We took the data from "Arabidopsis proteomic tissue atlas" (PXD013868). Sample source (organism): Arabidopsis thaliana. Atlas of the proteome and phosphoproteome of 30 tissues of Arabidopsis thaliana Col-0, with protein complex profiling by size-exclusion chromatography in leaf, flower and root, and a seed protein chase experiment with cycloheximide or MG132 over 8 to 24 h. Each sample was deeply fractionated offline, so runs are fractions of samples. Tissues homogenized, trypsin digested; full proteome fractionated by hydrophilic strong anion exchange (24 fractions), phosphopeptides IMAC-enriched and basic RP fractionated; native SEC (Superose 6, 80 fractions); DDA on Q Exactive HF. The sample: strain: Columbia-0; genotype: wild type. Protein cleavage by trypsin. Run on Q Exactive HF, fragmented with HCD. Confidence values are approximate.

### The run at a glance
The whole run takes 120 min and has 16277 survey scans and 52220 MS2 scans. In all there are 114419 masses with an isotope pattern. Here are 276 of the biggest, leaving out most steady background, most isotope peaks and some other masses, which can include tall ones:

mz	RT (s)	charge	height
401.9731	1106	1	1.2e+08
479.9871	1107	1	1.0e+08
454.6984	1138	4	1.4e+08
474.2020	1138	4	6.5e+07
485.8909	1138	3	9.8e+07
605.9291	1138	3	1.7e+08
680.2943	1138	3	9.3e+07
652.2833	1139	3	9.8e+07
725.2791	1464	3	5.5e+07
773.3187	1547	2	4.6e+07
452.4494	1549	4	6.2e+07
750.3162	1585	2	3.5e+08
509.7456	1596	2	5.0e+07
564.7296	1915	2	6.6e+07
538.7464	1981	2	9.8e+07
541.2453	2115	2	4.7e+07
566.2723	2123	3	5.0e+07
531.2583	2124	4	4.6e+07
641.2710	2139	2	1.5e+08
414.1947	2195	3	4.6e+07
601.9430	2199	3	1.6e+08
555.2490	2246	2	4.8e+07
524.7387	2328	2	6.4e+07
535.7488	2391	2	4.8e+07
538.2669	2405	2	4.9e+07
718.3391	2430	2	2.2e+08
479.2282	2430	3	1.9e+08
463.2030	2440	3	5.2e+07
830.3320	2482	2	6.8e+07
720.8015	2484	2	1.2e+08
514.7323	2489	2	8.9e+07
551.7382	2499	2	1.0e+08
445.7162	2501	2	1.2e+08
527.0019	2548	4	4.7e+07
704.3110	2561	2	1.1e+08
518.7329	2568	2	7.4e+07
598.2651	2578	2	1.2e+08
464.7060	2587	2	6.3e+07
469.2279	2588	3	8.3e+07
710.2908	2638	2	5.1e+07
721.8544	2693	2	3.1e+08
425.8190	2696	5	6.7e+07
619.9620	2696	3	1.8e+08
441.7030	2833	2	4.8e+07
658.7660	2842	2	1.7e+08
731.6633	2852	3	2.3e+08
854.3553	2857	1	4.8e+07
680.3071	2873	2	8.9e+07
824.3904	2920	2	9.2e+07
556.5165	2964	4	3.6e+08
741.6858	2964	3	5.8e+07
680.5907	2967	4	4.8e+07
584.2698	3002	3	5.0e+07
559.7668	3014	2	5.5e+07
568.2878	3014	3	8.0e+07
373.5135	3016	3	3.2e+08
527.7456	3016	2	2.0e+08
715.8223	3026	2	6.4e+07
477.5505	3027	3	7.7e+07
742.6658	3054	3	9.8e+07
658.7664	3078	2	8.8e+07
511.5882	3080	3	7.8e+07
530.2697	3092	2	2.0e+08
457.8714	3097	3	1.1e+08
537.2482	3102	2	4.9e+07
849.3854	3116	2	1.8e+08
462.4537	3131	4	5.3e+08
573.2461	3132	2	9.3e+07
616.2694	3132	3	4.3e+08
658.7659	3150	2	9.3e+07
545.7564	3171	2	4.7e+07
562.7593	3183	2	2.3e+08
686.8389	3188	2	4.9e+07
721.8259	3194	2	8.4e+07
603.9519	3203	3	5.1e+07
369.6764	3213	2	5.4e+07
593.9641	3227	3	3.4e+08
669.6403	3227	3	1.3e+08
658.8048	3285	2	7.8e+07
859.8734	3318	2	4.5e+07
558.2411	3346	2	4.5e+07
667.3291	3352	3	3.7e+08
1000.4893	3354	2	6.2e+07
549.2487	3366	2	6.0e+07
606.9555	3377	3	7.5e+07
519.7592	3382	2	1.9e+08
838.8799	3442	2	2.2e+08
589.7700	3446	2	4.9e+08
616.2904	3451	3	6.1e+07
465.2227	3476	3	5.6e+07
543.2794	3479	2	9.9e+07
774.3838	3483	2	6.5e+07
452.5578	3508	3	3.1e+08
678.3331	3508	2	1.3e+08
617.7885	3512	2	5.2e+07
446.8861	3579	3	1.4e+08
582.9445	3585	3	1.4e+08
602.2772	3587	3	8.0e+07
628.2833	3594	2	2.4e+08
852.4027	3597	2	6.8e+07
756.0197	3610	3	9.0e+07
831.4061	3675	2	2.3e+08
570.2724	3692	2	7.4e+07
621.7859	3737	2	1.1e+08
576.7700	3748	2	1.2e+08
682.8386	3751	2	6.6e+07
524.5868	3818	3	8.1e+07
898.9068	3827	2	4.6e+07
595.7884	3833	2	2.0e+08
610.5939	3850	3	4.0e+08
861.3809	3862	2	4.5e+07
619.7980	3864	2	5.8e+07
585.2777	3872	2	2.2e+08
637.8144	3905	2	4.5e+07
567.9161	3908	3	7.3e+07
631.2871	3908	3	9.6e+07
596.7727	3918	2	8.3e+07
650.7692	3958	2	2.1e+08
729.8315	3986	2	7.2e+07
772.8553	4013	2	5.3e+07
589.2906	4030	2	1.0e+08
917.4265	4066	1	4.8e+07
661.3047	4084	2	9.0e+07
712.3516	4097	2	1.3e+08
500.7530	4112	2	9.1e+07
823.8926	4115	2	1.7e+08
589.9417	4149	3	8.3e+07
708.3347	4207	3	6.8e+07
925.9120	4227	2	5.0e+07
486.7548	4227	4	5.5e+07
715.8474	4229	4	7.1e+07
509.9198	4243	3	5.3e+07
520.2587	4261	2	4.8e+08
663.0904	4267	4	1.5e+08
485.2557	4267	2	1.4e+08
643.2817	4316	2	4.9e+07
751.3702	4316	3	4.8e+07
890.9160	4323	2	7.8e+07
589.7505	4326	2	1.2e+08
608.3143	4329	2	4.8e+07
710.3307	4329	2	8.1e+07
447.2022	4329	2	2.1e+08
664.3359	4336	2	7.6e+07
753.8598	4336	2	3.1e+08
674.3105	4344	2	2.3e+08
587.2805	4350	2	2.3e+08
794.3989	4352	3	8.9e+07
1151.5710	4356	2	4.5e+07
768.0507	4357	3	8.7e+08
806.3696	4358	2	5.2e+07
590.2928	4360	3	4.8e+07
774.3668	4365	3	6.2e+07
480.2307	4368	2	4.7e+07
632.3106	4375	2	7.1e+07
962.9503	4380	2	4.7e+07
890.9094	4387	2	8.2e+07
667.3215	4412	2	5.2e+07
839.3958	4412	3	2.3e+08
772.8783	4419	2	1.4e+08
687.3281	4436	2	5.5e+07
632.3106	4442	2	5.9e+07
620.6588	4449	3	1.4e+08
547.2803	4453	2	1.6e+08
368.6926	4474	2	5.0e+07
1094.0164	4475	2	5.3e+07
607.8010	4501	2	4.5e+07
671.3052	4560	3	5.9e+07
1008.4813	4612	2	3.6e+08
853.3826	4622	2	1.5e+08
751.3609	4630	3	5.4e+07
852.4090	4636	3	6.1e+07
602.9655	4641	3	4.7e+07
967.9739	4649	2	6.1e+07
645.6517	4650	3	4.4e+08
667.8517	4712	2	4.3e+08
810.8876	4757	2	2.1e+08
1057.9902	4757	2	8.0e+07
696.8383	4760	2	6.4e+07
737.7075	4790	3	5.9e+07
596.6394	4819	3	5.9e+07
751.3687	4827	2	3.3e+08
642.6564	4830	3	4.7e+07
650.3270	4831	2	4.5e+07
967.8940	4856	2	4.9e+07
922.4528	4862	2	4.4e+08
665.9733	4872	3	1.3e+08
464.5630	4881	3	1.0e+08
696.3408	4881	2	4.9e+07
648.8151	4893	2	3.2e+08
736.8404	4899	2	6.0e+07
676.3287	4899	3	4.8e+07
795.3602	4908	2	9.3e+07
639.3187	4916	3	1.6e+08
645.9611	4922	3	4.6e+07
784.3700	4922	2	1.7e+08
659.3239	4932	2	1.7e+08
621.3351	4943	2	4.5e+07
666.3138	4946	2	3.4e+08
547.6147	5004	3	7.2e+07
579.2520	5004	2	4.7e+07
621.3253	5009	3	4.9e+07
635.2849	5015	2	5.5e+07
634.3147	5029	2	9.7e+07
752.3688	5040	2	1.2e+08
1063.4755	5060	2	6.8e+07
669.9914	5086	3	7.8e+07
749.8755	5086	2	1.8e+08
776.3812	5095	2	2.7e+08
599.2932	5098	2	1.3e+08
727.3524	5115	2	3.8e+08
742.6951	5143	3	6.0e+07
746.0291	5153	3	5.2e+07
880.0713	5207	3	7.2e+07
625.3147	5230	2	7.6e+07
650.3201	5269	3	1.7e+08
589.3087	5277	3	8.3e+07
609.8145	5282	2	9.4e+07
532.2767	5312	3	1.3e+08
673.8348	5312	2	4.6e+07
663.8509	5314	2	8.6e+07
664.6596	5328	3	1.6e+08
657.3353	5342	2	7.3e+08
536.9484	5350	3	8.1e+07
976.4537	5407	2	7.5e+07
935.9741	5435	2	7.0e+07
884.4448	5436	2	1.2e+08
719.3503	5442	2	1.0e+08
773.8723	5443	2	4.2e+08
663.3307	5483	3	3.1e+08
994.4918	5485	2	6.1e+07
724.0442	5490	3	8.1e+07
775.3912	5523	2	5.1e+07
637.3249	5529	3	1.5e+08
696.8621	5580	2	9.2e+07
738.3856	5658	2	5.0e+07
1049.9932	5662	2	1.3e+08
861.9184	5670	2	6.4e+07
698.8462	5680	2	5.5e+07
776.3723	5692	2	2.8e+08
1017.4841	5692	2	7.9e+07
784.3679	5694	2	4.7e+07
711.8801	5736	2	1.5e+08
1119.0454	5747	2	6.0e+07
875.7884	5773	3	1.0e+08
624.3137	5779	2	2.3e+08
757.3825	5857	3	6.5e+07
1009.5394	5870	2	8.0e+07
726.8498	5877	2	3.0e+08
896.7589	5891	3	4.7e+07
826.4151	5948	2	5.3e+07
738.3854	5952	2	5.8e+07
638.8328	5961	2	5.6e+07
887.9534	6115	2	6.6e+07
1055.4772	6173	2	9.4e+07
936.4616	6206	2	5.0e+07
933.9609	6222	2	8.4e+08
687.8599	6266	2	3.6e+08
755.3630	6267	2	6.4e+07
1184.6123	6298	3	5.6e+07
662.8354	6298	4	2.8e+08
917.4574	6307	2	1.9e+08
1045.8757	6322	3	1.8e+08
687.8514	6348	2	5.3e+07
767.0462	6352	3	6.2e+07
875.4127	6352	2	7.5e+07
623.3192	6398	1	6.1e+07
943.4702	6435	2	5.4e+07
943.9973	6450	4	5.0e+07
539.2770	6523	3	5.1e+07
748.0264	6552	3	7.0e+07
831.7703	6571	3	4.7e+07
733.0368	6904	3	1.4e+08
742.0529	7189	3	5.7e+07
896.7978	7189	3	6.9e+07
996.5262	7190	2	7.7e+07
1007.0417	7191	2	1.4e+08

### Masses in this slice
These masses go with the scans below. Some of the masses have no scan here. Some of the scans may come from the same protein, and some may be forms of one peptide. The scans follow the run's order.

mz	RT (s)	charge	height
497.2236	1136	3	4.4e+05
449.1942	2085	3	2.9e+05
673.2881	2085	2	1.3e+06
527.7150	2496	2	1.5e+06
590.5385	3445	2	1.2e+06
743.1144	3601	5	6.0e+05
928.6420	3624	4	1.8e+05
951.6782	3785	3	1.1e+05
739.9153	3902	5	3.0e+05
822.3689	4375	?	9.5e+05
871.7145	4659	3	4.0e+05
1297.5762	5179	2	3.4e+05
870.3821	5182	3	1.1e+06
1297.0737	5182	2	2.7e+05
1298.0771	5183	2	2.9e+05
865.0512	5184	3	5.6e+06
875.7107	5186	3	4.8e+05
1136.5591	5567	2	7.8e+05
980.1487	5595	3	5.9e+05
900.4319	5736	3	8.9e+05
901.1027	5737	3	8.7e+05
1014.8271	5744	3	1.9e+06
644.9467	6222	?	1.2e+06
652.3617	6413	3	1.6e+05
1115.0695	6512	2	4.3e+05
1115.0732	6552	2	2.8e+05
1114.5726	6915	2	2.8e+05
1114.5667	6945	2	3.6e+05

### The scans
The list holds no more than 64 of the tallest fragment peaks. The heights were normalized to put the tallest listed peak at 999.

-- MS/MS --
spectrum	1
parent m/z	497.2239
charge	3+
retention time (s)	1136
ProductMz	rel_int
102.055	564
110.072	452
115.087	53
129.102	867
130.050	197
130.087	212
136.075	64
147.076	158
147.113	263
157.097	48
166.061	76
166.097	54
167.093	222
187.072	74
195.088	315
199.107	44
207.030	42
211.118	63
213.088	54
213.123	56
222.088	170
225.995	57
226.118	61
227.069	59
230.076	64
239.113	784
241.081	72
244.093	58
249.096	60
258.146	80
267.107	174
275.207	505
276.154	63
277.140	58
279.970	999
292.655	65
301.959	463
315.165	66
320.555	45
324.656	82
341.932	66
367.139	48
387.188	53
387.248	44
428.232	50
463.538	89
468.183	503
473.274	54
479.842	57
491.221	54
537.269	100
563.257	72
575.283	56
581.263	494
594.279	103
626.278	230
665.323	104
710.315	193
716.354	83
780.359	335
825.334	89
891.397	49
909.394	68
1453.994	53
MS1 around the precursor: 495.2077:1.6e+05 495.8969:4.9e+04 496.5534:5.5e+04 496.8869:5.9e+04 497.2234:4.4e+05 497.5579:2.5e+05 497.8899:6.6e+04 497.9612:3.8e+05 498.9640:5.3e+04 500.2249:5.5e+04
Peaks accounted for: immonium E (102.06); immonium H (110.07); y1-H2O (129.10); y1-NH3 (130.09); y1 (147.11); internal HG-CO (167.09); internal HG (195.09); a2 (211.12); internal GGD (230.08); b2 (239.11); internal DQ (244.09); y2 (275.21); y5-NH3²⁺ (324.66); y12³⁺ (463.54); b5 (468.18); y4-CH4SO (473.27); precursor-H2O³⁺ (491.22); y4 (537.27); b6-H2O (563.26); b6 (581.26); y11-CH4SO²⁺ (594.28); y11²⁺ (626.28); y5 (665.32); b7 (710.32); y6-CH4SO (716.35); y6 (780.36); b8 (825.33); y7 (909.39)
Matches:
1. THGGDLEDQM[+15.9949]DKK (prob. 99%)

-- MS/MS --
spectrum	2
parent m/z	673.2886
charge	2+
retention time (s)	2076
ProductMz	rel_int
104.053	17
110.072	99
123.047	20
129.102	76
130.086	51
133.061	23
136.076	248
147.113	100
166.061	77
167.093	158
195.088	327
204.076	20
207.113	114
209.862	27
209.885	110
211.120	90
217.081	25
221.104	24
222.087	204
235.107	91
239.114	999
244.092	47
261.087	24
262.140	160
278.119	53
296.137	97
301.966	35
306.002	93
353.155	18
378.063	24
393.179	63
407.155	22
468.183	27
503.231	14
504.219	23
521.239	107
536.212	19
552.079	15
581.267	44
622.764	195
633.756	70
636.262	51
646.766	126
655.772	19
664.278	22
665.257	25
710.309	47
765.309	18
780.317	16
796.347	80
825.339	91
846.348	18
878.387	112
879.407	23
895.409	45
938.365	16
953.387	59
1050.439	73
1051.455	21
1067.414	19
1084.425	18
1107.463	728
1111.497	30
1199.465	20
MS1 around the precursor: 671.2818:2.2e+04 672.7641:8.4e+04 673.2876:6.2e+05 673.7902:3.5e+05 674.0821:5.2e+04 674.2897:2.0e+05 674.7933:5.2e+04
Relative to scan 1, this peptide measures about 144.09 Da lighter. Shared peaks include scan 1's b2, b5, b6, b7, b8 and y1. Moved by the same mass: scan 1's y4 to 393.18 (y3 here), y5 to 521.24 (y4 here), y6 to 636.26 (y5 here), y7 to 765.31 (y6 here).
Peaks accounted for: immonium M (104.05); immonium H (110.07); y1-H2O (129.10); y1-NH3 (130.09); y1 (147.11); internal HG-CO (167.09); internal HG (195.09); a2 (211.12); b2-H2O (221.10); b2 (239.11); internal DQ (244.09); y2 (262.14); b3 (296.14); b4 (353.16); y3 (393.18); b5 (468.18); y4-H2O (503.23); y4 (521.24); b6 (581.27); y11²⁺ (622.76); y5 (636.26); precursor-H2O²⁺ (664.28); b7 (710.31); y6 (765.31); b8 (825.34); y7 (878.39); b9 (953.39); y9 (1050.44); b10-NH3 (1067.41); b10 (1084.43); y10 (1107.46); b11 (1199.47)
Matches:
1. THGGDLEDQMDK (prob. 99%)

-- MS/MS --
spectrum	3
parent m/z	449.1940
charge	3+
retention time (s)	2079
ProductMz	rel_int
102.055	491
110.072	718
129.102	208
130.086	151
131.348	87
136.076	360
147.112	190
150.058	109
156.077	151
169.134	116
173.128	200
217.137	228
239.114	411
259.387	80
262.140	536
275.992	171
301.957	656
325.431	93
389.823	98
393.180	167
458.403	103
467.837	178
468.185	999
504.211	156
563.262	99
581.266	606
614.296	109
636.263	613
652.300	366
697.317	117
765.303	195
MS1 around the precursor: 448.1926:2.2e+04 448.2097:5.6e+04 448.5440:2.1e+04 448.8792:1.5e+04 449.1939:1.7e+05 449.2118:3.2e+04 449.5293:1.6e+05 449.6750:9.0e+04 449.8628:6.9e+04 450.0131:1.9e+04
The same neutral mass as scan 2, in a different charge state and at about the same time. Shared peaks include scan 2's b2, b5, b6, y1, y2, y3, y5 and y6.
Peaks accounted for: immonium E (102.06); immonium H (110.07); y1-H2O (129.10); y1-NH3 (130.09); y1 (147.11); b2 (239.11); y2 (262.14); y3 (393.18); b5 (468.19); y4-NH3 (504.21); b6-H2O (563.26); b6 (581.27); y5 (636.26); y6 (765.30)
Matches:
1. THGGDLEDQMDK (prob. 99%)

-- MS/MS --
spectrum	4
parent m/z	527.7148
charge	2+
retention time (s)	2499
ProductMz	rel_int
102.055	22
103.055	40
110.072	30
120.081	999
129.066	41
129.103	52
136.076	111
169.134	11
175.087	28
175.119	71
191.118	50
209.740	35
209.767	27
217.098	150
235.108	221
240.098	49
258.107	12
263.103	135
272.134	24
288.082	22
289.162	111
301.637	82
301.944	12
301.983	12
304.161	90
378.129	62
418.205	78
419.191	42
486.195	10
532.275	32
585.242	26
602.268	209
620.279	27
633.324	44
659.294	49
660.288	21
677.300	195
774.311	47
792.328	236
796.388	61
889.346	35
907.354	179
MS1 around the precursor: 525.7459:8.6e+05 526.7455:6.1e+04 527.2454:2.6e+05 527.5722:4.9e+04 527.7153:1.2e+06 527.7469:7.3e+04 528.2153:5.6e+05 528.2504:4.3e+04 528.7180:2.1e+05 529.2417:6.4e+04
Peaks accounted for: no assignments
Matches: not identified

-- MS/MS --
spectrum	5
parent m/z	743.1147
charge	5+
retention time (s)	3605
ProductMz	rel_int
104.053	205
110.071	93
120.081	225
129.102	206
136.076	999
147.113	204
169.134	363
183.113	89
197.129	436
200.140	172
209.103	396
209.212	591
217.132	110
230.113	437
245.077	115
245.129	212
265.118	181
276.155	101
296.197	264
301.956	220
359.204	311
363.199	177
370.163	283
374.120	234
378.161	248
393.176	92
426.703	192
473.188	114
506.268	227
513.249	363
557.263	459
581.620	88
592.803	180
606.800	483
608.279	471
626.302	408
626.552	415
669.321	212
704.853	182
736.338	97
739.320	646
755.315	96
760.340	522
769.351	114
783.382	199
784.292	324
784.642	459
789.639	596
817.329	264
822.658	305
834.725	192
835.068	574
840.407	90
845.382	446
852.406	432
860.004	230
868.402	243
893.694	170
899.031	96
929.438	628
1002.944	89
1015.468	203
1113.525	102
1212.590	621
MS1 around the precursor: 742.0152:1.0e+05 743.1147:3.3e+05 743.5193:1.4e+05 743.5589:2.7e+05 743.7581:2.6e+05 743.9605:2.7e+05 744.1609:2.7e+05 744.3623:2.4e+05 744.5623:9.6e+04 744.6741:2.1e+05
Peaks accounted for: immonium M (104.05); immonium H (110.07); immonium Y (136.08); b2 (209.10); y3 (363.20); b7²⁺ (370.16); internal YTQ (393.18); b8²⁺ (426.70); b6 (608.28); b7 (739.32); y20³⁺ (789.64); y21³⁺ (822.66); b8 (852.41); y23³⁺ (899.03); b9 (1015.47)
Matches:
1. AHTSPNMLYTQVGDGNSDHSC[+57.0215]WERPEDM[+15.9949]DTSR at M+2 (prob. 75%)
2. AHTSPNMLYTQVGDGNSDHSC[+57.0215]W[+15.9949]ERPEDMDTSR at M+2 (prob. 10%)
The peaks do not settle the modification site.

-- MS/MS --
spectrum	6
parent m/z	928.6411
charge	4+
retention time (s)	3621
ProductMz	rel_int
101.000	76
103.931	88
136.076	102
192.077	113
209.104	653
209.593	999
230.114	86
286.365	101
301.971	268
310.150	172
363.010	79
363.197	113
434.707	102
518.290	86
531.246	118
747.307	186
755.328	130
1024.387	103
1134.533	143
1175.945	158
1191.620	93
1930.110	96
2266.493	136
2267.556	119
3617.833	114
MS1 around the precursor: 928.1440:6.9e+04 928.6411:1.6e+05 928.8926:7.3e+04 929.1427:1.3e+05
Peaks accounted for: immonium Y (136.08); b2 (209.10); b3 (310.15); y3 (363.20); b8²⁺ (434.71); b7 (755.33); y20²⁺ (1175.95)
Matches:
1. AHTSPNM[+15.9949]LYTQVGDGNSDHSC[+57.0215]WERPEDMDTSR at M+2 (prob. 55%)

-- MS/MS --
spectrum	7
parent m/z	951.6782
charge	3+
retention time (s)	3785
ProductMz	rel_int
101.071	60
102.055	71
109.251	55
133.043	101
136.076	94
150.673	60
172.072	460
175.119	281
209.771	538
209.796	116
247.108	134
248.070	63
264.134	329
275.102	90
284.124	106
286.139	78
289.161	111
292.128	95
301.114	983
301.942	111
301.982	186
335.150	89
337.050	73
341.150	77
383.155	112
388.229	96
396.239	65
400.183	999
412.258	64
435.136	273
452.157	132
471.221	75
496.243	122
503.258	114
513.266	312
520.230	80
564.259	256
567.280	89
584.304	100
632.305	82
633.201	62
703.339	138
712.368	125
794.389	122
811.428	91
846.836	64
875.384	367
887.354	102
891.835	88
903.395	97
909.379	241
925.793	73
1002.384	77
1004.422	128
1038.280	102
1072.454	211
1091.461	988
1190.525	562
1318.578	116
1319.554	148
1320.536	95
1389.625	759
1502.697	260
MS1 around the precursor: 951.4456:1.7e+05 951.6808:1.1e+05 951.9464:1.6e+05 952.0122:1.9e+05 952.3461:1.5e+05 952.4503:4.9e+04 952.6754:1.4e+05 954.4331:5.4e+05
Peaks accounted for: no assignments
Matches: unknown
Several fragments fit a peptide of similar m/z: NGEVIAQVSEGDAEDVNR (2+), giving b2 (172.07); y1 (175.12); y2 (289.16); b3 (301.11); y3 (388.23); b4 (400.18); y4 (503.26); b5 (513.27); b6 (584.30); y6 (703.34); b8 (811.43); y8 (875.38); y9 (1004.42); y10 (1091.46); y11 (1190.53); y13 (1389.63)

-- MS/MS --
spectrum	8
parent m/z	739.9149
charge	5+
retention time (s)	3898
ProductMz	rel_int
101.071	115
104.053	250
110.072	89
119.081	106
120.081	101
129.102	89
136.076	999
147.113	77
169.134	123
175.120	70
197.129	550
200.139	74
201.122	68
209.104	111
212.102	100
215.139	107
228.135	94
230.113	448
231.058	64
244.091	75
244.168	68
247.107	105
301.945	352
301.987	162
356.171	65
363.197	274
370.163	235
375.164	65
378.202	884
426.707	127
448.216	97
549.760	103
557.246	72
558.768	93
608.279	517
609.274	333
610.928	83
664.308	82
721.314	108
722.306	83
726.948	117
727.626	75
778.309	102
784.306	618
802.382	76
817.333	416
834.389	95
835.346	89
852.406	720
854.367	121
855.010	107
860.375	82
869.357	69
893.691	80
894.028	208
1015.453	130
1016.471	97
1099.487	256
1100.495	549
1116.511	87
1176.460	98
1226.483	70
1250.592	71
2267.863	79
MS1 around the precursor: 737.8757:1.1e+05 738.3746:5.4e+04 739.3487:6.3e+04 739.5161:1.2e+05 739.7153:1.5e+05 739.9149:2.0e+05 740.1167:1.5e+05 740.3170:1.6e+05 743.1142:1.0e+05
Peaks accounted for: immonium Q (101.07); immonium M (104.05); immonium H (110.07); immonium Y (136.08); y1 (175.12); internal QV-CO (200.14); b2 (209.10); internal PN (212.10); internal QV (228.14); internal TQ (230.11); y3 (363.20); b7²⁺ (370.16); internal LYT (378.20); b8²⁺ (426.71); b10-H2O²⁺ (549.76); b10²⁺ (558.77); b6 (608.28); y5 (609.27); b7-H2O (721.31); b7-NH3 (722.31); y18³⁺ (726.95); y20³⁺ (784.31); y21³⁺ (817.33); b8-H2O (834.39); b8 (852.41); y23³⁺ (893.69); y23³⁺ M+1 (894.03); b9 (1015.45); b10-NH3 (1099.49); b10-NH3 M+1 (1100.50); b10 (1116.51)
Matches:
1. AHTSPNMLYTQVGDGNSDHSC[+57.0215]WERPEDMDTSR at M+2 (prob. 70%)
2. AHTSPNMLYTQVGDGN[+0.9840]SDHSC[+57.0215]WERPEDMDTSR at M+1 (prob. 15%)
A deamidated peptide is hard to tell from a heavier isotope of the unmodified one.

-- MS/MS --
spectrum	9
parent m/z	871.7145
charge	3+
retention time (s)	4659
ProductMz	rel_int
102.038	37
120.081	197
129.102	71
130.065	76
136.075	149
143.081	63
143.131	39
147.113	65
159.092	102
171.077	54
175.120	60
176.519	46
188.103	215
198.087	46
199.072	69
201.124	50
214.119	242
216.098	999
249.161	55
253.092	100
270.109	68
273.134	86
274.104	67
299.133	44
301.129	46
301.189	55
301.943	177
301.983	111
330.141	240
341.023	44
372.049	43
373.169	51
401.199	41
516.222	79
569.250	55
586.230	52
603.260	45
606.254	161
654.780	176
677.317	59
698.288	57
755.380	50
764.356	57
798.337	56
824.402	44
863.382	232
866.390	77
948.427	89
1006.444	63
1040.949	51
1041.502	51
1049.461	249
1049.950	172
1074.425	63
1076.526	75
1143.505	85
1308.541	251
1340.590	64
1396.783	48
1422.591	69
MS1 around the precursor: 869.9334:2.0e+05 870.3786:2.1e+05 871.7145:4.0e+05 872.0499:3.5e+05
Peaks accounted for: immonium Y (136.08); immonium W (159.09); y1 (175.12); a2 (188.10); b2-H2O (198.09); b2-NH3 (199.07); b2 (216.10); internal NW-CO (273.13); internal SDA (274.10); internal NW (301.13); b3 (330.14); b4 (516.22); y4 (569.25); b5-NH3 (586.23); b5 (603.26); y9²⁺ (606.25); y10²⁺ (654.78); y5 (698.29); y12-NH3²⁺ (798.34); y13²⁺ (863.38); y15²⁺ (948.43); y17-NH3²⁺ (1040.95); y17²⁺ (1049.46); b18-NH3²⁺ (1049.95); y8 (1074.43); y10 (1308.54); y11 (1422.59)
Matches:
1. NTNWSDAVLW[+3.9949]NPHTQM[+15.9949]EAC[+57.0215]YR (prob. 85%)

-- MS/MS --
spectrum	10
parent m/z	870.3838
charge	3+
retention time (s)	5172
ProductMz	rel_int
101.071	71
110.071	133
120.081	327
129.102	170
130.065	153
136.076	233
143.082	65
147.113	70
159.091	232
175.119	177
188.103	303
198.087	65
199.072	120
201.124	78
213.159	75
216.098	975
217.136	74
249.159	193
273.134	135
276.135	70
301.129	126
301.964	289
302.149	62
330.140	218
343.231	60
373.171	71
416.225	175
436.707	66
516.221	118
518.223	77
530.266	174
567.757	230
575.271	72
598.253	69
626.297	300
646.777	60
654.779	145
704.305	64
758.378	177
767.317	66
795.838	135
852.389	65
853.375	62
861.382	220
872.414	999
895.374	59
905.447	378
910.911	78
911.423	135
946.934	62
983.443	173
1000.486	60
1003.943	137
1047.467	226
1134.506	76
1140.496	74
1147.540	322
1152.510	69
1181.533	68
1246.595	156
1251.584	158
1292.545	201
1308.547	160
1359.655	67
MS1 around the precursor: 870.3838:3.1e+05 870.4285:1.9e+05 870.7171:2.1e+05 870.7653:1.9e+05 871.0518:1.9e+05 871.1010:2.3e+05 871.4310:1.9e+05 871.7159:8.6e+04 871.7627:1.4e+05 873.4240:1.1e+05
Relative to scan 9, the neutral mass is about 3.99 Da lighter. Recurring here: that scan's b2, b3, b4, y1, y10 and y10²⁺. Moved by the same mass, divided by the ion's charge: that scan's y13²⁺ to 861.38, y17²⁺ to 1047.47.
Peaks accounted for: immonium Q (101.07); immonium H (110.07); immonium Y (136.08); immonium W (159.09); y1 (175.12); a2 (188.10); b2-H2O (198.09); b2-NH3 (199.07); b2 (216.10); a3 (302.15); b3 (330.14); internal SDAV (373.17); b4 (516.22); y10²⁺ (654.78); y12-H2O²⁺ (795.84); y13-H2O²⁺ (852.39); y13²⁺ (861.38); y14²⁺ (910.91); b9-H2O (983.44); y16²⁺ (1003.94); y17²⁺ (1047.47); y18²⁺ (1140.50); y10 (1308.55)
Matches:
1. NTNWSDAVLWNPHTQM[+15.9949]EAC[+57.0215]YR (prob. 90%)

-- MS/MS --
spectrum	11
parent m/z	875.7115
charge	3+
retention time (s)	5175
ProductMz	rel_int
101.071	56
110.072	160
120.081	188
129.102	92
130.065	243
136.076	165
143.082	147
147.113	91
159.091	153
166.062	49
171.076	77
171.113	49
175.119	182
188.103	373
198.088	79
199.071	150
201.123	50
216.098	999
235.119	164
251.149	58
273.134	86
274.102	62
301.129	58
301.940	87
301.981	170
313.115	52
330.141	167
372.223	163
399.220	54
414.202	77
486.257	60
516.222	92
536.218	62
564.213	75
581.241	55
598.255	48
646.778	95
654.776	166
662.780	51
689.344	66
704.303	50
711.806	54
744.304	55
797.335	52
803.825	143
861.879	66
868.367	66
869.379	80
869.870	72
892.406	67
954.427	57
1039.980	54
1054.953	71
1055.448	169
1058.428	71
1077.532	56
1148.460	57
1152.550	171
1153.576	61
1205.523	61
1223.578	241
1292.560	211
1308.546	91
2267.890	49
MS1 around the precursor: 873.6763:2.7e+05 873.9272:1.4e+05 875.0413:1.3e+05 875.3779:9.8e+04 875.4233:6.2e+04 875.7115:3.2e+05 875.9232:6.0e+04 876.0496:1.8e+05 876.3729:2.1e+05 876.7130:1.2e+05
Peaks accounted for: immonium Q (101.07); immonium H (110.07); immonium Y (136.08); immonium W (159.09); internal AV (171.11); y1 (175.12); a2 (188.10); b2-H2O (198.09); b2-NH3 (199.07); b2 (216.10); internal PH (235.12); internal NW-CO (273.13); internal SDA (274.10); internal NW (301.13); b3-NH3 (313.12); b3 (330.14); b4 (516.22); y9²⁺ (598.26); y10²⁺ (646.78); y12-H2O²⁺ (803.83); y13²⁺ (869.38); y15²⁺ (954.43); y17²⁺ (1055.45); y8 (1058.43); y19²⁺ (1205.52); y10 (1292.56)
Matches:
1. NTNWSDAVLW[+31.9898]NPHTQMEAC[+57.0215]YR (prob. 40%)

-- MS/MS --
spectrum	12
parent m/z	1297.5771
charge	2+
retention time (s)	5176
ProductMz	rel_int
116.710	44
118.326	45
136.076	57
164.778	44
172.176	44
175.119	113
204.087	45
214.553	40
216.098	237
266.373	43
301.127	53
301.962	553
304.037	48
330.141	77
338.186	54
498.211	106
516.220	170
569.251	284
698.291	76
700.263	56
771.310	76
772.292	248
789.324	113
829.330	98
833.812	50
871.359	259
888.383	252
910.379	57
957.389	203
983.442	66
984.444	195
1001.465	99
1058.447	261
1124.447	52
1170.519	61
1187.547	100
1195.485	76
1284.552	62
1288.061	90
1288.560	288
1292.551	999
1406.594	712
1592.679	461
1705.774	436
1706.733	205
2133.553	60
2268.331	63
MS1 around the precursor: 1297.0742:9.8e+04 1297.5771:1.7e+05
Peaks accounted for: immonium Y (136.08); y1 (175.12); b2 (216.10); internal NW (301.13); b3 (330.14); y2 (338.19); y3 (498.21); b4 (516.22); y4 (569.25); y5 (698.29); b6-H2O (700.26); b7-H2O (771.31); b7-NH3 (772.29); b7 (789.32); y6 (829.33); b8-NH3 (871.36); b8 (888.38); y7 (957.39); b9-H2O (983.44); b9-NH3 (984.44); b9 (1001.47); y8 (1058.45); b10-NH3 (1170.52); b10 (1187.55); y9 (1195.49); b11-NH3 (1284.55); precursor-H2O²⁺ (1288.06); precursor-NH3²⁺ (1288.56); y10 (1292.55); y11 (1406.59); y12 (1592.68); y13 (1705.77)
Matches:
1. NTNWSDAVLWNPHTQMEAC[+57.0215]YR at M+1 (prob. 99%)

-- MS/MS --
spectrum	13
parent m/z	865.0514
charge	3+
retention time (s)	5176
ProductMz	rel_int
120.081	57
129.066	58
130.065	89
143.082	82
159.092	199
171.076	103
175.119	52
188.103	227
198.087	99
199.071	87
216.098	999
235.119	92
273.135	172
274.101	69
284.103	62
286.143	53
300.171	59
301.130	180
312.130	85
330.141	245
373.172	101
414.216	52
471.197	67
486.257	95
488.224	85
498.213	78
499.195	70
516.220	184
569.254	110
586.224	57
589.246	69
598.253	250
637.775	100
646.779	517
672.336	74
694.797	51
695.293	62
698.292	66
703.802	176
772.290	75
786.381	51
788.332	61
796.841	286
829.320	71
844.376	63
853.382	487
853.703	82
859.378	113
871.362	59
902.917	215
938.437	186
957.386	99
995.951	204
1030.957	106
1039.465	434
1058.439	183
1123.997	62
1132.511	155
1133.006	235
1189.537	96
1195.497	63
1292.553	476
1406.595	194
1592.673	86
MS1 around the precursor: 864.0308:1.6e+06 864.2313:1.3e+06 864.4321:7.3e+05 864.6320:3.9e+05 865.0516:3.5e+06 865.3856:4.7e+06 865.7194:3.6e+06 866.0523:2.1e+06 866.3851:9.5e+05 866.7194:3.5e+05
Against scan 10, this peptide measures about 16.00 Da lighter. The peaks in common include that scan's b2, b3, b4 and y1. Moved by the same mass, divided by the ion's charge: that scan's y10 to 1292.55, y10²⁺ to 646.78, y13²⁺ to 853.38, y14²⁺ to 902.92, y16²⁺ to 995.95.
Peaks accounted for: immonium W (159.09); y1 (175.12); a2 (188.10); b2-H2O (198.09); b2-NH3 (199.07); b2 (216.10); internal PH (235.12); internal NW-CO (273.14); internal SDA (274.10); internal LW (300.17); internal NW (301.13); b3-H2O (312.13); b3 (330.14); internal SDAV (373.17); internal LWN (414.22); a4 (488.22); y3 (498.21); b4-NH3 (499.20); b4 (516.22); y4 (569.25); b5-NH3 (586.22); y9-H2O²⁺ (589.25); y9²⁺ (598.25); y10-H2O²⁺ (637.78); y10²⁺ (646.78); y11-H2O²⁺ (694.80); y11-NH3²⁺ (695.29); y5 (698.29); y11²⁺ (703.80); b7-NH3 (772.29); y12-NH3²⁺ (788.33); y12²⁺ (796.84); y13-H2O²⁺ (844.38); y13²⁺ (853.38); precursor-NH3³⁺ (859.38); b8-NH3 (871.36); y14²⁺ (902.92); y15²⁺ (938.44); y7 (957.39); y16²⁺ (995.95); y17-NH3²⁺ (1030.96); y17²⁺ (1039.47); y8 (1058.44); y18-NH3²⁺ (1124.00); y18²⁺ (1132.51); y18²⁺ M+1 (1133.01); y19²⁺ (1189.54); y9 (1195.50); y10 (1292.55); y11 (1406.60); y12 (1592.67)
Matches:
1. NTNWSDAVLWNPHTQMEAC[+57.0215]YR (prob. 99%)

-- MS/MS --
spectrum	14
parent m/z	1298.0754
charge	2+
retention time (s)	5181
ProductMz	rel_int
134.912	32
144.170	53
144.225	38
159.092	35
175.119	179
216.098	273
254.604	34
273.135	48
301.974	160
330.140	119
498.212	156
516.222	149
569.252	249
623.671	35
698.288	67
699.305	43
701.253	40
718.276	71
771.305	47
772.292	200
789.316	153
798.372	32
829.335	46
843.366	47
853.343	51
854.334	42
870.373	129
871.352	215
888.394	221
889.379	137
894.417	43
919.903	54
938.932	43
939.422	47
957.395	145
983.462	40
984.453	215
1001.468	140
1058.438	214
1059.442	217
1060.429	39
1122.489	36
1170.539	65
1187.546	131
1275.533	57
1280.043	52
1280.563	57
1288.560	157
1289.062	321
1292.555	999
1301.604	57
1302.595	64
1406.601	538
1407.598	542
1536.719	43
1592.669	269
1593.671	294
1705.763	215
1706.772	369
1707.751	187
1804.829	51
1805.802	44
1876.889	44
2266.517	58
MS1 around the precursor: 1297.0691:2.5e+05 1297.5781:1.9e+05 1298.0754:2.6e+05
Peaks accounted for: immonium W (159.09); y1 (175.12); b2 (216.10); b3 (330.14); y3 (498.21); b4 (516.22); y4 (569.25); y5 (698.29); b6-NH3 (701.25); b6 (718.28); b7-H2O (771.31); b7-NH3 (772.29); b7 (789.32); y6 (829.34); b8-H2O (870.37); b8-NH3 (871.35); b8 (888.39); y14-NH3²⁺ (894.42); b16-H2O²⁺ (939.42); y7 (957.40); b9-H2O (983.46); b9-NH3 (984.45); b9 (1001.47); y8 (1058.44); y8 M+1 (1059.44); b10-NH3 (1170.54); b10 (1187.55); y10-NH3 (1275.53); precursor-NH3²⁺ (1288.56); precursor-NH3²⁺ M+1 (1289.06); y10 (1292.56); b11 (1301.60); y11 (1406.60); y11 M+1 (1407.60); y12 (1592.67); y12 M+1 (1593.67); y13 (1705.76); y13 M+1 (1706.77); y14 (1804.83)
Matches:
1. NTNWSDAVLWNPHTQMEAC[+57.0215]YR at M+2 (prob. 99%)

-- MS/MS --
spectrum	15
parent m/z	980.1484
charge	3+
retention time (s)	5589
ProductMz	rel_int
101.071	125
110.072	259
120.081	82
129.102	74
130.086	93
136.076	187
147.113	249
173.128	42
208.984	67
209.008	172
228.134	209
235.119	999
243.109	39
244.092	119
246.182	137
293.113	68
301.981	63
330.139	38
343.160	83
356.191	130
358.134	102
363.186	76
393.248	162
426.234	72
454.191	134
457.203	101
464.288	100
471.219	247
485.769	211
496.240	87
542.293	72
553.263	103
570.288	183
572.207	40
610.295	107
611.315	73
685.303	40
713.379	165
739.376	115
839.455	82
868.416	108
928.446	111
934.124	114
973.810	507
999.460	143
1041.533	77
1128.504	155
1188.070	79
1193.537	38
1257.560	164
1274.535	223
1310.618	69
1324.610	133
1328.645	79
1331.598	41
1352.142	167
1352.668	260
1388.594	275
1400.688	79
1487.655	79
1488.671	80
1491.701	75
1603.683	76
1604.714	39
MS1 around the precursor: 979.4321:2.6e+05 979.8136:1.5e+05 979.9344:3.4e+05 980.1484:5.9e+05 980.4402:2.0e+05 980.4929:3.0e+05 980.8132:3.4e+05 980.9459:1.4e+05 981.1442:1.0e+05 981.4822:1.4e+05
Peaks accounted for: immonium H (110.07); y1-H2O (129.10); y1-NH3 (130.09); immonium Y (136.08); y1 (147.11); b2 (235.12); internal NE (244.09); internal YE (293.11); y3 (363.19); y8-H2O²⁺ (426.23); y9²⁺ (485.77); y7 (713.38); b9 (928.45); y25³⁺ (934.12); precursor-H2O³⁺ (973.81); b10 (1041.53); y20²⁺ (1188.07); y12-H2O (1310.62); y12 (1328.65); y24²⁺ (1352.14); y25²⁺ (1400.69); y13 (1491.70)
Matches:
1. HPGTAVTTYIYELYNEDTRPGPVSEK at M+1 (prob. 90%)

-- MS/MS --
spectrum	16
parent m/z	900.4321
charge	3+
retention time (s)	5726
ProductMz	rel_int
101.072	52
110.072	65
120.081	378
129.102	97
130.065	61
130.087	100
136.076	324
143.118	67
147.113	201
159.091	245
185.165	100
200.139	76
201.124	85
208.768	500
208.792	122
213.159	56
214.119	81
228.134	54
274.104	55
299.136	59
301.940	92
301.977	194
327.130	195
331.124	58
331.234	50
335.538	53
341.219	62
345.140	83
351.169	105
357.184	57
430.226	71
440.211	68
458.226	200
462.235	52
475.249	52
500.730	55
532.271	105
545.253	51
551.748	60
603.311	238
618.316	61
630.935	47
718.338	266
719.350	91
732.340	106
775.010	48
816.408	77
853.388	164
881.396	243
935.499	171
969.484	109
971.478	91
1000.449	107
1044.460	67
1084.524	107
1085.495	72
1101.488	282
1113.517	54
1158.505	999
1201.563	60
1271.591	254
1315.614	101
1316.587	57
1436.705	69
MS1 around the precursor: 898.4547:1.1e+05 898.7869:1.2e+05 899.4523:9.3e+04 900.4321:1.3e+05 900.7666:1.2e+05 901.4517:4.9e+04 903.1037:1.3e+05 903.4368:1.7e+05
Peaks accounted for: y1-H2O (129.10); y1-NH3 (130.09); immonium Y (136.08); y1 (147.11); internal NL-CO (200.14); internal LS (201.12); internal NV (214.12); internal NL (228.13); b3 (274.10); b4-H2O (327.13); internal NLI (341.22); b4 (345.14); a5 (430.23); b5-H2O (440.21); b5 (458.23); y4 (475.25); y5 (532.27); b6 (545.25); y6 (603.31); y7 (718.34); y8 (881.40); y9 (1044.46); b12-NH3 (1085.50); y10 (1101.49); y11 (1158.51); b13 (1201.56); y12 (1271.59); b14 (1315.61)
Matches:
1. ADSALSDGSLANVNLIGGYYDAGDNVK (prob. 99%)

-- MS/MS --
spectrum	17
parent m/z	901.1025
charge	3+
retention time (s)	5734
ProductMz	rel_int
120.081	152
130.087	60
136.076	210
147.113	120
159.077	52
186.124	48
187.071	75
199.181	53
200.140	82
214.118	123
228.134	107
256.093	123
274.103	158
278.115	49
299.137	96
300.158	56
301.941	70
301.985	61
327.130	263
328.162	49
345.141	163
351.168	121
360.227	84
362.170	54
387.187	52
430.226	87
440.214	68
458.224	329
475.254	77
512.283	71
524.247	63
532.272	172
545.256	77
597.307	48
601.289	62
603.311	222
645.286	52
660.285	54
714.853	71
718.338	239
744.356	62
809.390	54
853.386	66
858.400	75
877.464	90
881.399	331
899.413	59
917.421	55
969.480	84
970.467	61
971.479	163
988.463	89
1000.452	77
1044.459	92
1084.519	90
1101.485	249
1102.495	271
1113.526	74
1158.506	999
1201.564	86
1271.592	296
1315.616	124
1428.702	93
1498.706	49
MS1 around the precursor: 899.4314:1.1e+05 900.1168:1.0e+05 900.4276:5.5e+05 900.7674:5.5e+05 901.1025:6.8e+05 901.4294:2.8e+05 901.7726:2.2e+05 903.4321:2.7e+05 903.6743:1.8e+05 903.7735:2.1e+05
Peaks accounted for: y1-NH3 (130.09); immonium Y (136.08); y1 (147.11); a2 (159.08); internal NV-CO (186.12); b2 (187.07); internal NL-CO (200.14); internal NV (214.12); internal NL (228.13); b3-H2O (256.09); b3 (274.10); internal GGY (278.12); b4-H2O (327.13); internal NVN (328.16); b4 (345.14); y3 (360.23); internal DSAL (387.19); b5-H2O (440.21); b5 (458.22); y4 (475.25); y5 (532.27); b6 (545.26); y6 (603.31); b7 (660.29); y7 (718.34); y8 (881.40); b10-H2O (899.41); b10 (917.42); b11 (988.46); y9 (1044.46); y10 (1101.49); b12 (1102.50); y11 (1158.51); b13 (1201.56); y12 (1271.59); b14 (1315.62); b15 (1428.70); y14 (1498.71)
Matches:
1. ADSALSDGSLANVNLIGGYYDAGDNVK at M+2 (prob. 99%)

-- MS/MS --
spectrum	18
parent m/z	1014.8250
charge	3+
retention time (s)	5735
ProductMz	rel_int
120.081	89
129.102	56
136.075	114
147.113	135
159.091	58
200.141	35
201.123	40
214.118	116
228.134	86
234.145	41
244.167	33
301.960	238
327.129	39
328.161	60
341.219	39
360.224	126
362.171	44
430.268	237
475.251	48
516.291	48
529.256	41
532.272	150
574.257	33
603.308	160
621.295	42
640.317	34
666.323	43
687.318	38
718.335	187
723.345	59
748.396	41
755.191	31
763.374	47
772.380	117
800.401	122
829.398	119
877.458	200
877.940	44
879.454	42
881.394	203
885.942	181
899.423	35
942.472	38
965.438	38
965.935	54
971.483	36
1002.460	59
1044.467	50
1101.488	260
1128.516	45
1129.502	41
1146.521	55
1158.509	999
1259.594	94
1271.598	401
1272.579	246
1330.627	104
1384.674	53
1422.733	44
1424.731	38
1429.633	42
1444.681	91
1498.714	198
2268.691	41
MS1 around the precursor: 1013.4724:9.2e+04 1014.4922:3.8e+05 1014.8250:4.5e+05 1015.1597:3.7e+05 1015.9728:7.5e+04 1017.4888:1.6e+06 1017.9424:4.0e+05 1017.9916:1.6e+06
Peaks accounted for: y1-H2O (129.10); immonium Y (136.08); y1 (147.11); immonium W (159.09); internal NL-CO (200.14); internal LS (201.12); internal NV (214.12); internal NL (228.13); internal NVN (328.16); internal NLI (341.22); y3 (360.22); y4 (475.25); b4 (529.26); y5 (532.27); y6 (603.31); b12-H2O²⁺ (621.30); b6 (687.32); y7 (718.34); b15-H2O²⁺ (763.37); b15²⁺ (772.38); b7 (800.40); b16²⁺ (829.40); y8 (881.39); b17²⁺ (885.94); b18²⁺ (942.47); b9 (1002.46); y9 (1044.47); y10 (1101.49); b11-H2O (1128.52); b11-NH3 (1129.50); b11 (1146.52); y11 (1158.51); b12 (1259.59); y12 (1271.60); b13 (1330.63); y13 (1384.67); b14 (1444.68); y14 (1498.71)
Matches:
1. WRADSALSDGSLANVNLIGGYYDAGDNVK at M+1 (prob. 99%)

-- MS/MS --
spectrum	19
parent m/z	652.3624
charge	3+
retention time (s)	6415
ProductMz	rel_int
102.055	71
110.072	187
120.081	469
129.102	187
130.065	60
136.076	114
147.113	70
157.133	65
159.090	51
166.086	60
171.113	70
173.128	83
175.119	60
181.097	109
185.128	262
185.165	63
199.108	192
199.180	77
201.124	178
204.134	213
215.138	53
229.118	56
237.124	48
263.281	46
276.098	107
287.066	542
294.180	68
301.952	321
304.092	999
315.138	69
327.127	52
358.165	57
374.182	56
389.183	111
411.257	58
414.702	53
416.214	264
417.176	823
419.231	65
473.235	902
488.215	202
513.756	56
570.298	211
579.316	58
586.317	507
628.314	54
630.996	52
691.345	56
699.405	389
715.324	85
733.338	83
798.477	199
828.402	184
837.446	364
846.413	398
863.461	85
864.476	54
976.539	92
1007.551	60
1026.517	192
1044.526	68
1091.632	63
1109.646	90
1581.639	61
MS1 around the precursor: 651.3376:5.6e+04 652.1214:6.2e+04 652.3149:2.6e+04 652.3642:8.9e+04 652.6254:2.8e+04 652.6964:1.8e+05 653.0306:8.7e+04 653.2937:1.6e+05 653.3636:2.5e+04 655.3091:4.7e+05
Peaks accounted for: immonium H (110.07); immonium F (120.08); y1-H2O (129.10); y1 (147.11); internal LG (171.11); internal LS-CO (173.13); internal PT-H2O (181.10); internal PT (199.11); internal LS (201.12); y2 (204.13); internal TL (215.14); y5²⁺ (237.12); b6-H2O²⁺ (358.17); b7-H2O²⁺ (414.70); y4 (416.21); y5 (473.24); b9-H2O²⁺ (513.76); b10-H2O²⁺ (570.30); b10²⁺ (579.32); y6 (586.32); y7 (699.41); b6-H2O (715.32); b6 (733.34); y8 (798.48); b7-H2O (828.40); b7 (846.41); b9-H2O (1026.52); b9 (1044.53); y11-H2O (1091.63); y11 (1109.65)
Matches:
1. HFM[+15.9949]LSTLPTLVILGPDGK (prob. 99%)

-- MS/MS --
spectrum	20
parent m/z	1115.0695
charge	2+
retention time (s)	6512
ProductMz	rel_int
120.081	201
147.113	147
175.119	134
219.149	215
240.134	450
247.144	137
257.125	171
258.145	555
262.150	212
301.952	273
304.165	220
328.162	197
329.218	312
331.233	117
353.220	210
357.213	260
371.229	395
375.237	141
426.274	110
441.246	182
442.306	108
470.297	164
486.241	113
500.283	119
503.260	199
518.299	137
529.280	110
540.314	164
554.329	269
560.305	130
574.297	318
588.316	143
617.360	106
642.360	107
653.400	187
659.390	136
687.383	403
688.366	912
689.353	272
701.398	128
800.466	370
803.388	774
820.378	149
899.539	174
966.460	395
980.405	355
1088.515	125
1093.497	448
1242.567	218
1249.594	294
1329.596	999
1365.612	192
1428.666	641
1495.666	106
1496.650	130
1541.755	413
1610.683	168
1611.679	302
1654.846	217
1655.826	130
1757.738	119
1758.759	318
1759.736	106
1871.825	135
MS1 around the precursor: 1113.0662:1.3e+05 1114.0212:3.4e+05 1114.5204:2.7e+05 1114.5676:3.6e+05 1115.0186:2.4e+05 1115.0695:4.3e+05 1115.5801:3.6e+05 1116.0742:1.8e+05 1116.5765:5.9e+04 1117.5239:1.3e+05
Peaks accounted for: immonium F (120.08); y1 (147.11); a2 (219.15); b2 (247.14); internal GAQ (257.13); b3 (304.17); internal GAQA (328.16); y3 (331.23); internal QALL (426.27); b5-NH3 (486.24); b5 (503.26); y5 (560.31); b6 (574.30); a7 (659.39); b7 (687.38); y7 (688.37); b8 (800.47); y8 (803.39); b9 (899.54); y9 (966.46); y11 (1242.57); y12 (1329.60); y13 (1428.67); y14 (1541.76); y15 (1654.85)
Matches:
1. FVGAQALLVSEFYN[+0.9840]GANDLAK at M+1 (prob. 90%)

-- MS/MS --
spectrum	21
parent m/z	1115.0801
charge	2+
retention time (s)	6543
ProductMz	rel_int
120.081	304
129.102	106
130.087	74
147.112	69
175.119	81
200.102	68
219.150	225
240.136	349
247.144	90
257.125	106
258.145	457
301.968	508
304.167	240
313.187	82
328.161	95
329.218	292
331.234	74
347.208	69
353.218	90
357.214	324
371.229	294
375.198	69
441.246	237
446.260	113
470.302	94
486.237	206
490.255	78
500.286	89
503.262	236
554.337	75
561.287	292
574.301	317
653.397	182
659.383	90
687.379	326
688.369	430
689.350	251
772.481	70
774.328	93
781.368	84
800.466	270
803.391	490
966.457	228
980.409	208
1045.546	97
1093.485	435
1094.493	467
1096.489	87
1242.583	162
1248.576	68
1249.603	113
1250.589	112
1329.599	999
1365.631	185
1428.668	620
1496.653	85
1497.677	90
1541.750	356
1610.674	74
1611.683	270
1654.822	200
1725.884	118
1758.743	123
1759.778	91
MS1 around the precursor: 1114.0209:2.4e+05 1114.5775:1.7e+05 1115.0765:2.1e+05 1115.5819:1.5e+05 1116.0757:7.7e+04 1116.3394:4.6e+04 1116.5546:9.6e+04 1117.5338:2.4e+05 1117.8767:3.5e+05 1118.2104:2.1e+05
Peaks accounted for: immonium F (120.08); y1-H2O (129.10); y1-NH3 (130.09); y1 (147.11); internal AQ (200.10); a2 (219.15); b2 (247.14); internal GAQ (257.13); b3 (304.17); internal QAL (313.19); internal GAQA (328.16); y3 (331.23); a4 (347.21); b4 (375.20); y4 (446.26); b5-NH3 (486.24); b5 (503.26); y5 (561.29); b6 (574.30); b7 (687.38); y7 (689.35); b8 (800.47); y8 (803.39); y9 (966.46); y10-NH3 (1096.49); y11 (1242.58); y12 (1329.60); y13 (1428.67); y14 (1541.75); y15 (1654.82); y16 (1725.88)
Matches:
1. FVGAQALLVSEFYNGAN[+0.9840]DLAK at M+1 (prob. 80%)
2. FVGAQALLVSEFYN[+0.9840]GANDLAK at M+1 (prob. 10%)

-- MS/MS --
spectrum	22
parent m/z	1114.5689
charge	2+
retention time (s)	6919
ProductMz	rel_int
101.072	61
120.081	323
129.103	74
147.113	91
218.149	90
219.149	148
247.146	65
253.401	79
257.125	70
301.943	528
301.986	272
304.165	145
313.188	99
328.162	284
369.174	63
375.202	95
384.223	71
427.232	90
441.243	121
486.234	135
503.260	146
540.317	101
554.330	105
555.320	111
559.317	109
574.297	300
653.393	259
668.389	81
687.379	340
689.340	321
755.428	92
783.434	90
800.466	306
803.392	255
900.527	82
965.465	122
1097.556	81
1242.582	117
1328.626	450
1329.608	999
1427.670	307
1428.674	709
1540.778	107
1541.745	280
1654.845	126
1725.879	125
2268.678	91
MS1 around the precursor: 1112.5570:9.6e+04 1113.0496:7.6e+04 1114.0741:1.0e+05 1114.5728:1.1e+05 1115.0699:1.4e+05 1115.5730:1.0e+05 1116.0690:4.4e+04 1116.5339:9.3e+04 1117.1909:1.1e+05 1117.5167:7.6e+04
Peaks accounted for: immonium Q (101.07); immonium F (120.08); y1-H2O (129.10); y1 (147.11); y2 (218.15); a2 (219.15); b2 (247.15); internal GAQ (257.13); b3 (304.17); internal QAL (313.19); internal GAQA (328.16); b4 (375.20); internal AQAL (384.22); b5-NH3 (486.23); b5 (503.26); b6 (574.30); b7 (687.38); y7 (689.34); b8-NH3 (783.43); b8 (800.47); y8 (803.39); y11 (1242.58); y12 (1329.61); y13 (1428.67); y14 (1541.75); y15 (1654.85); y16 (1725.88)
Matches:
1. FVGAQALLVSEFYNGAN[+0.9840]DLAK (prob. 70%)
2. FVGAQALLVSEFYN[+0.9840]GANDLAK (prob. 20%)
The peaks do not settle the modification site.

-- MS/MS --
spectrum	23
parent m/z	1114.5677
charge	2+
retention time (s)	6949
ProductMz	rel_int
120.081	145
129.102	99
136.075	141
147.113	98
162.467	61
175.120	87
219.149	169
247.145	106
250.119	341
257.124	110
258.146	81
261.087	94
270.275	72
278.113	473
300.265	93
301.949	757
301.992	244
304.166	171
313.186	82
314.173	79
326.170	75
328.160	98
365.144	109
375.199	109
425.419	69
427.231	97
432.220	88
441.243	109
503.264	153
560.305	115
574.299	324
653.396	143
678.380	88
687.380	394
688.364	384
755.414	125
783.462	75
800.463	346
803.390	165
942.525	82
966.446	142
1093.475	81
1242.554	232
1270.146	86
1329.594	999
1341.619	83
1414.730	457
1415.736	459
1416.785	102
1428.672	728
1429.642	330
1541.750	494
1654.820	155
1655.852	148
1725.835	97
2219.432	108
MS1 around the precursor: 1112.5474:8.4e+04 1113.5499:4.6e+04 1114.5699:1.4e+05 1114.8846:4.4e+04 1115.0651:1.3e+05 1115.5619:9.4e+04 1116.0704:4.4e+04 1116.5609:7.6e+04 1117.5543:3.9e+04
Peaks accounted for: immonium F (120.08); y1-H2O (129.10); immonium Y (136.08); y1 (147.11); a2 (219.15); b2 (247.15); internal GAQ (257.12); b3 (304.17); internal QAL (313.19); internal GAQA (328.16); b4 (375.20); b5 (503.26); y5 (560.31); b6 (574.30); b7 (687.38); y7 (688.36); b8 (800.46); y8 (803.39); y9 (966.45); y11 (1242.55); y12 (1329.59); y13 (1428.67); y14 (1541.75); y15 (1654.82)
Matches:
1. FVGAQALLVSEFYN[+0.9840]GANDLAK (prob. 99%)

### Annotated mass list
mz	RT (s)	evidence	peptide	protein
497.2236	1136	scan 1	THGGDLEDQM[+15.9949]DKK	SWEET14
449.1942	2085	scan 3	THGGDLEDQMDK	SWEET14
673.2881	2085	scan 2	THGGDLEDQMDK	SWEET14
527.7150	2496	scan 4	not assigned	-
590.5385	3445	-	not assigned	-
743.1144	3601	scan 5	AHTSPNMLYTQVGDGNSDHSC[+57.0215]WERPEDM[+15.9949]DTSR at M+2 (site uncertain)	At4g23560
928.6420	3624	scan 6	AHTSPNM[+15.9949]LYTQVGDGNSDHSC[+57.0215]WERPEDMDTSR at M+2 (uncertain)	At4g23560, if the peptide is right
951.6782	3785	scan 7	not assigned	-
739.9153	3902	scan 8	AHTSPNMLYTQVGDGNSDHSC[+57.0215]WERPEDMDTSR at M+2 (uncertain)	At4g23560
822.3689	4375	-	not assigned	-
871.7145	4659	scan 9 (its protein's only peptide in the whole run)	NTNWSDAVLW[+3.9949]NPHTQM[+15.9949]EAC[+57.0215]YR	glucose-6-phosphate 1-epimerase (Q9FJY6) (rests on one peptide)
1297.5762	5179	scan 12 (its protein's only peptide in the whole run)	NTNWSDAVLWNPHTQMEAC[+57.0215]YR at M+1	glucose-6-phosphate 1-epimerase (Q9FJY6) (rests on one peptide)
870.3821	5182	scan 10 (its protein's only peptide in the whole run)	NTNWSDAVLWNPHTQM[+15.9949]EAC[+57.0215]YR	glucose-6-phosphate 1-epimerase (Q9FJY6) (rests on one peptide)
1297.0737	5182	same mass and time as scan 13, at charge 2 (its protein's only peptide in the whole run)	NTNWSDAVLWNPHTQMEAC[+57.0215]YR	glucose-6-phosphate 1-epimerase (Q9FJY6) (rests on one peptide)
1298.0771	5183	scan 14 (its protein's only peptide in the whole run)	NTNWSDAVLWNPHTQMEAC[+57.0215]YR at M+2	glucose-6-phosphate 1-epimerase (Q9FJY6) (rests on one peptide)
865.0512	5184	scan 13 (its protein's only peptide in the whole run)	NTNWSDAVLWNPHTQMEAC[+57.0215]YR	glucose-6-phosphate 1-epimerase (Q9FJY6) (rests on one peptide)
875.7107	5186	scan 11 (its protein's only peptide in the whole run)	NTNWSDAVLW[+31.9898]NPHTQMEAC[+57.0215]YR (only a guess)	glucose-6-phosphate 1-epimerase (Q9FJY6), if the peptide is right (rests on one peptide)
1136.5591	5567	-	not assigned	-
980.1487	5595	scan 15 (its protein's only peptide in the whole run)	HPGTAVTTYIYELYNEDTRPGPVSEK at M+1	At2g01630 (rests on one peptide)
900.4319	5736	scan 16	ADSALSDGSLANVNLIGGYYDAGDNVK	At4g23560
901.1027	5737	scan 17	ADSALSDGSLANVNLIGGYYDAGDNVK at M+2	At4g23560
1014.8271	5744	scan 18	WRADSALSDGSLANVNLIGGYYDAGDNVK at M+1	At4g23560
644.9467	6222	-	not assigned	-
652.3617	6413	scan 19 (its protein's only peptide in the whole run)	HFM[+15.9949]LSTLPTLVILGPDGK	At1g60420 (rests on one peptide)
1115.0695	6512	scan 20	FVGAQALLVSEFYN[+0.9840]GANDLAK at M+1	At4g23560
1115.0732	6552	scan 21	FVGAQALLVSEFYNGAN[+0.9840]DLAK at M+1 (uncertain)	At4g23560
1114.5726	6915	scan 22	FVGAQALLVSEFYNGAN[+0.9840]DLAK (site uncertain)	At4g23560
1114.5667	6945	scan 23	FVGAQALLVSEFYN[+0.9840]GANDLAK	At4g23560

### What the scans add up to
- Scans 1, 2 and 3: 2 peptides of Bidirectional sugar transporter SWEET14 (SWEET14, Q9SW25). These scans cover residues 266-278 of its 281 residues.
- Scans 5, 8, 16, 17, 18, 20, 21, 22 and 23: 4 peptides of Endoglucanase 20 (At4g23560, Q9SUS0). These scans cover residues 51-79, 125-156 and 270-290 of its 479 residues. Scan 6 may belong here too.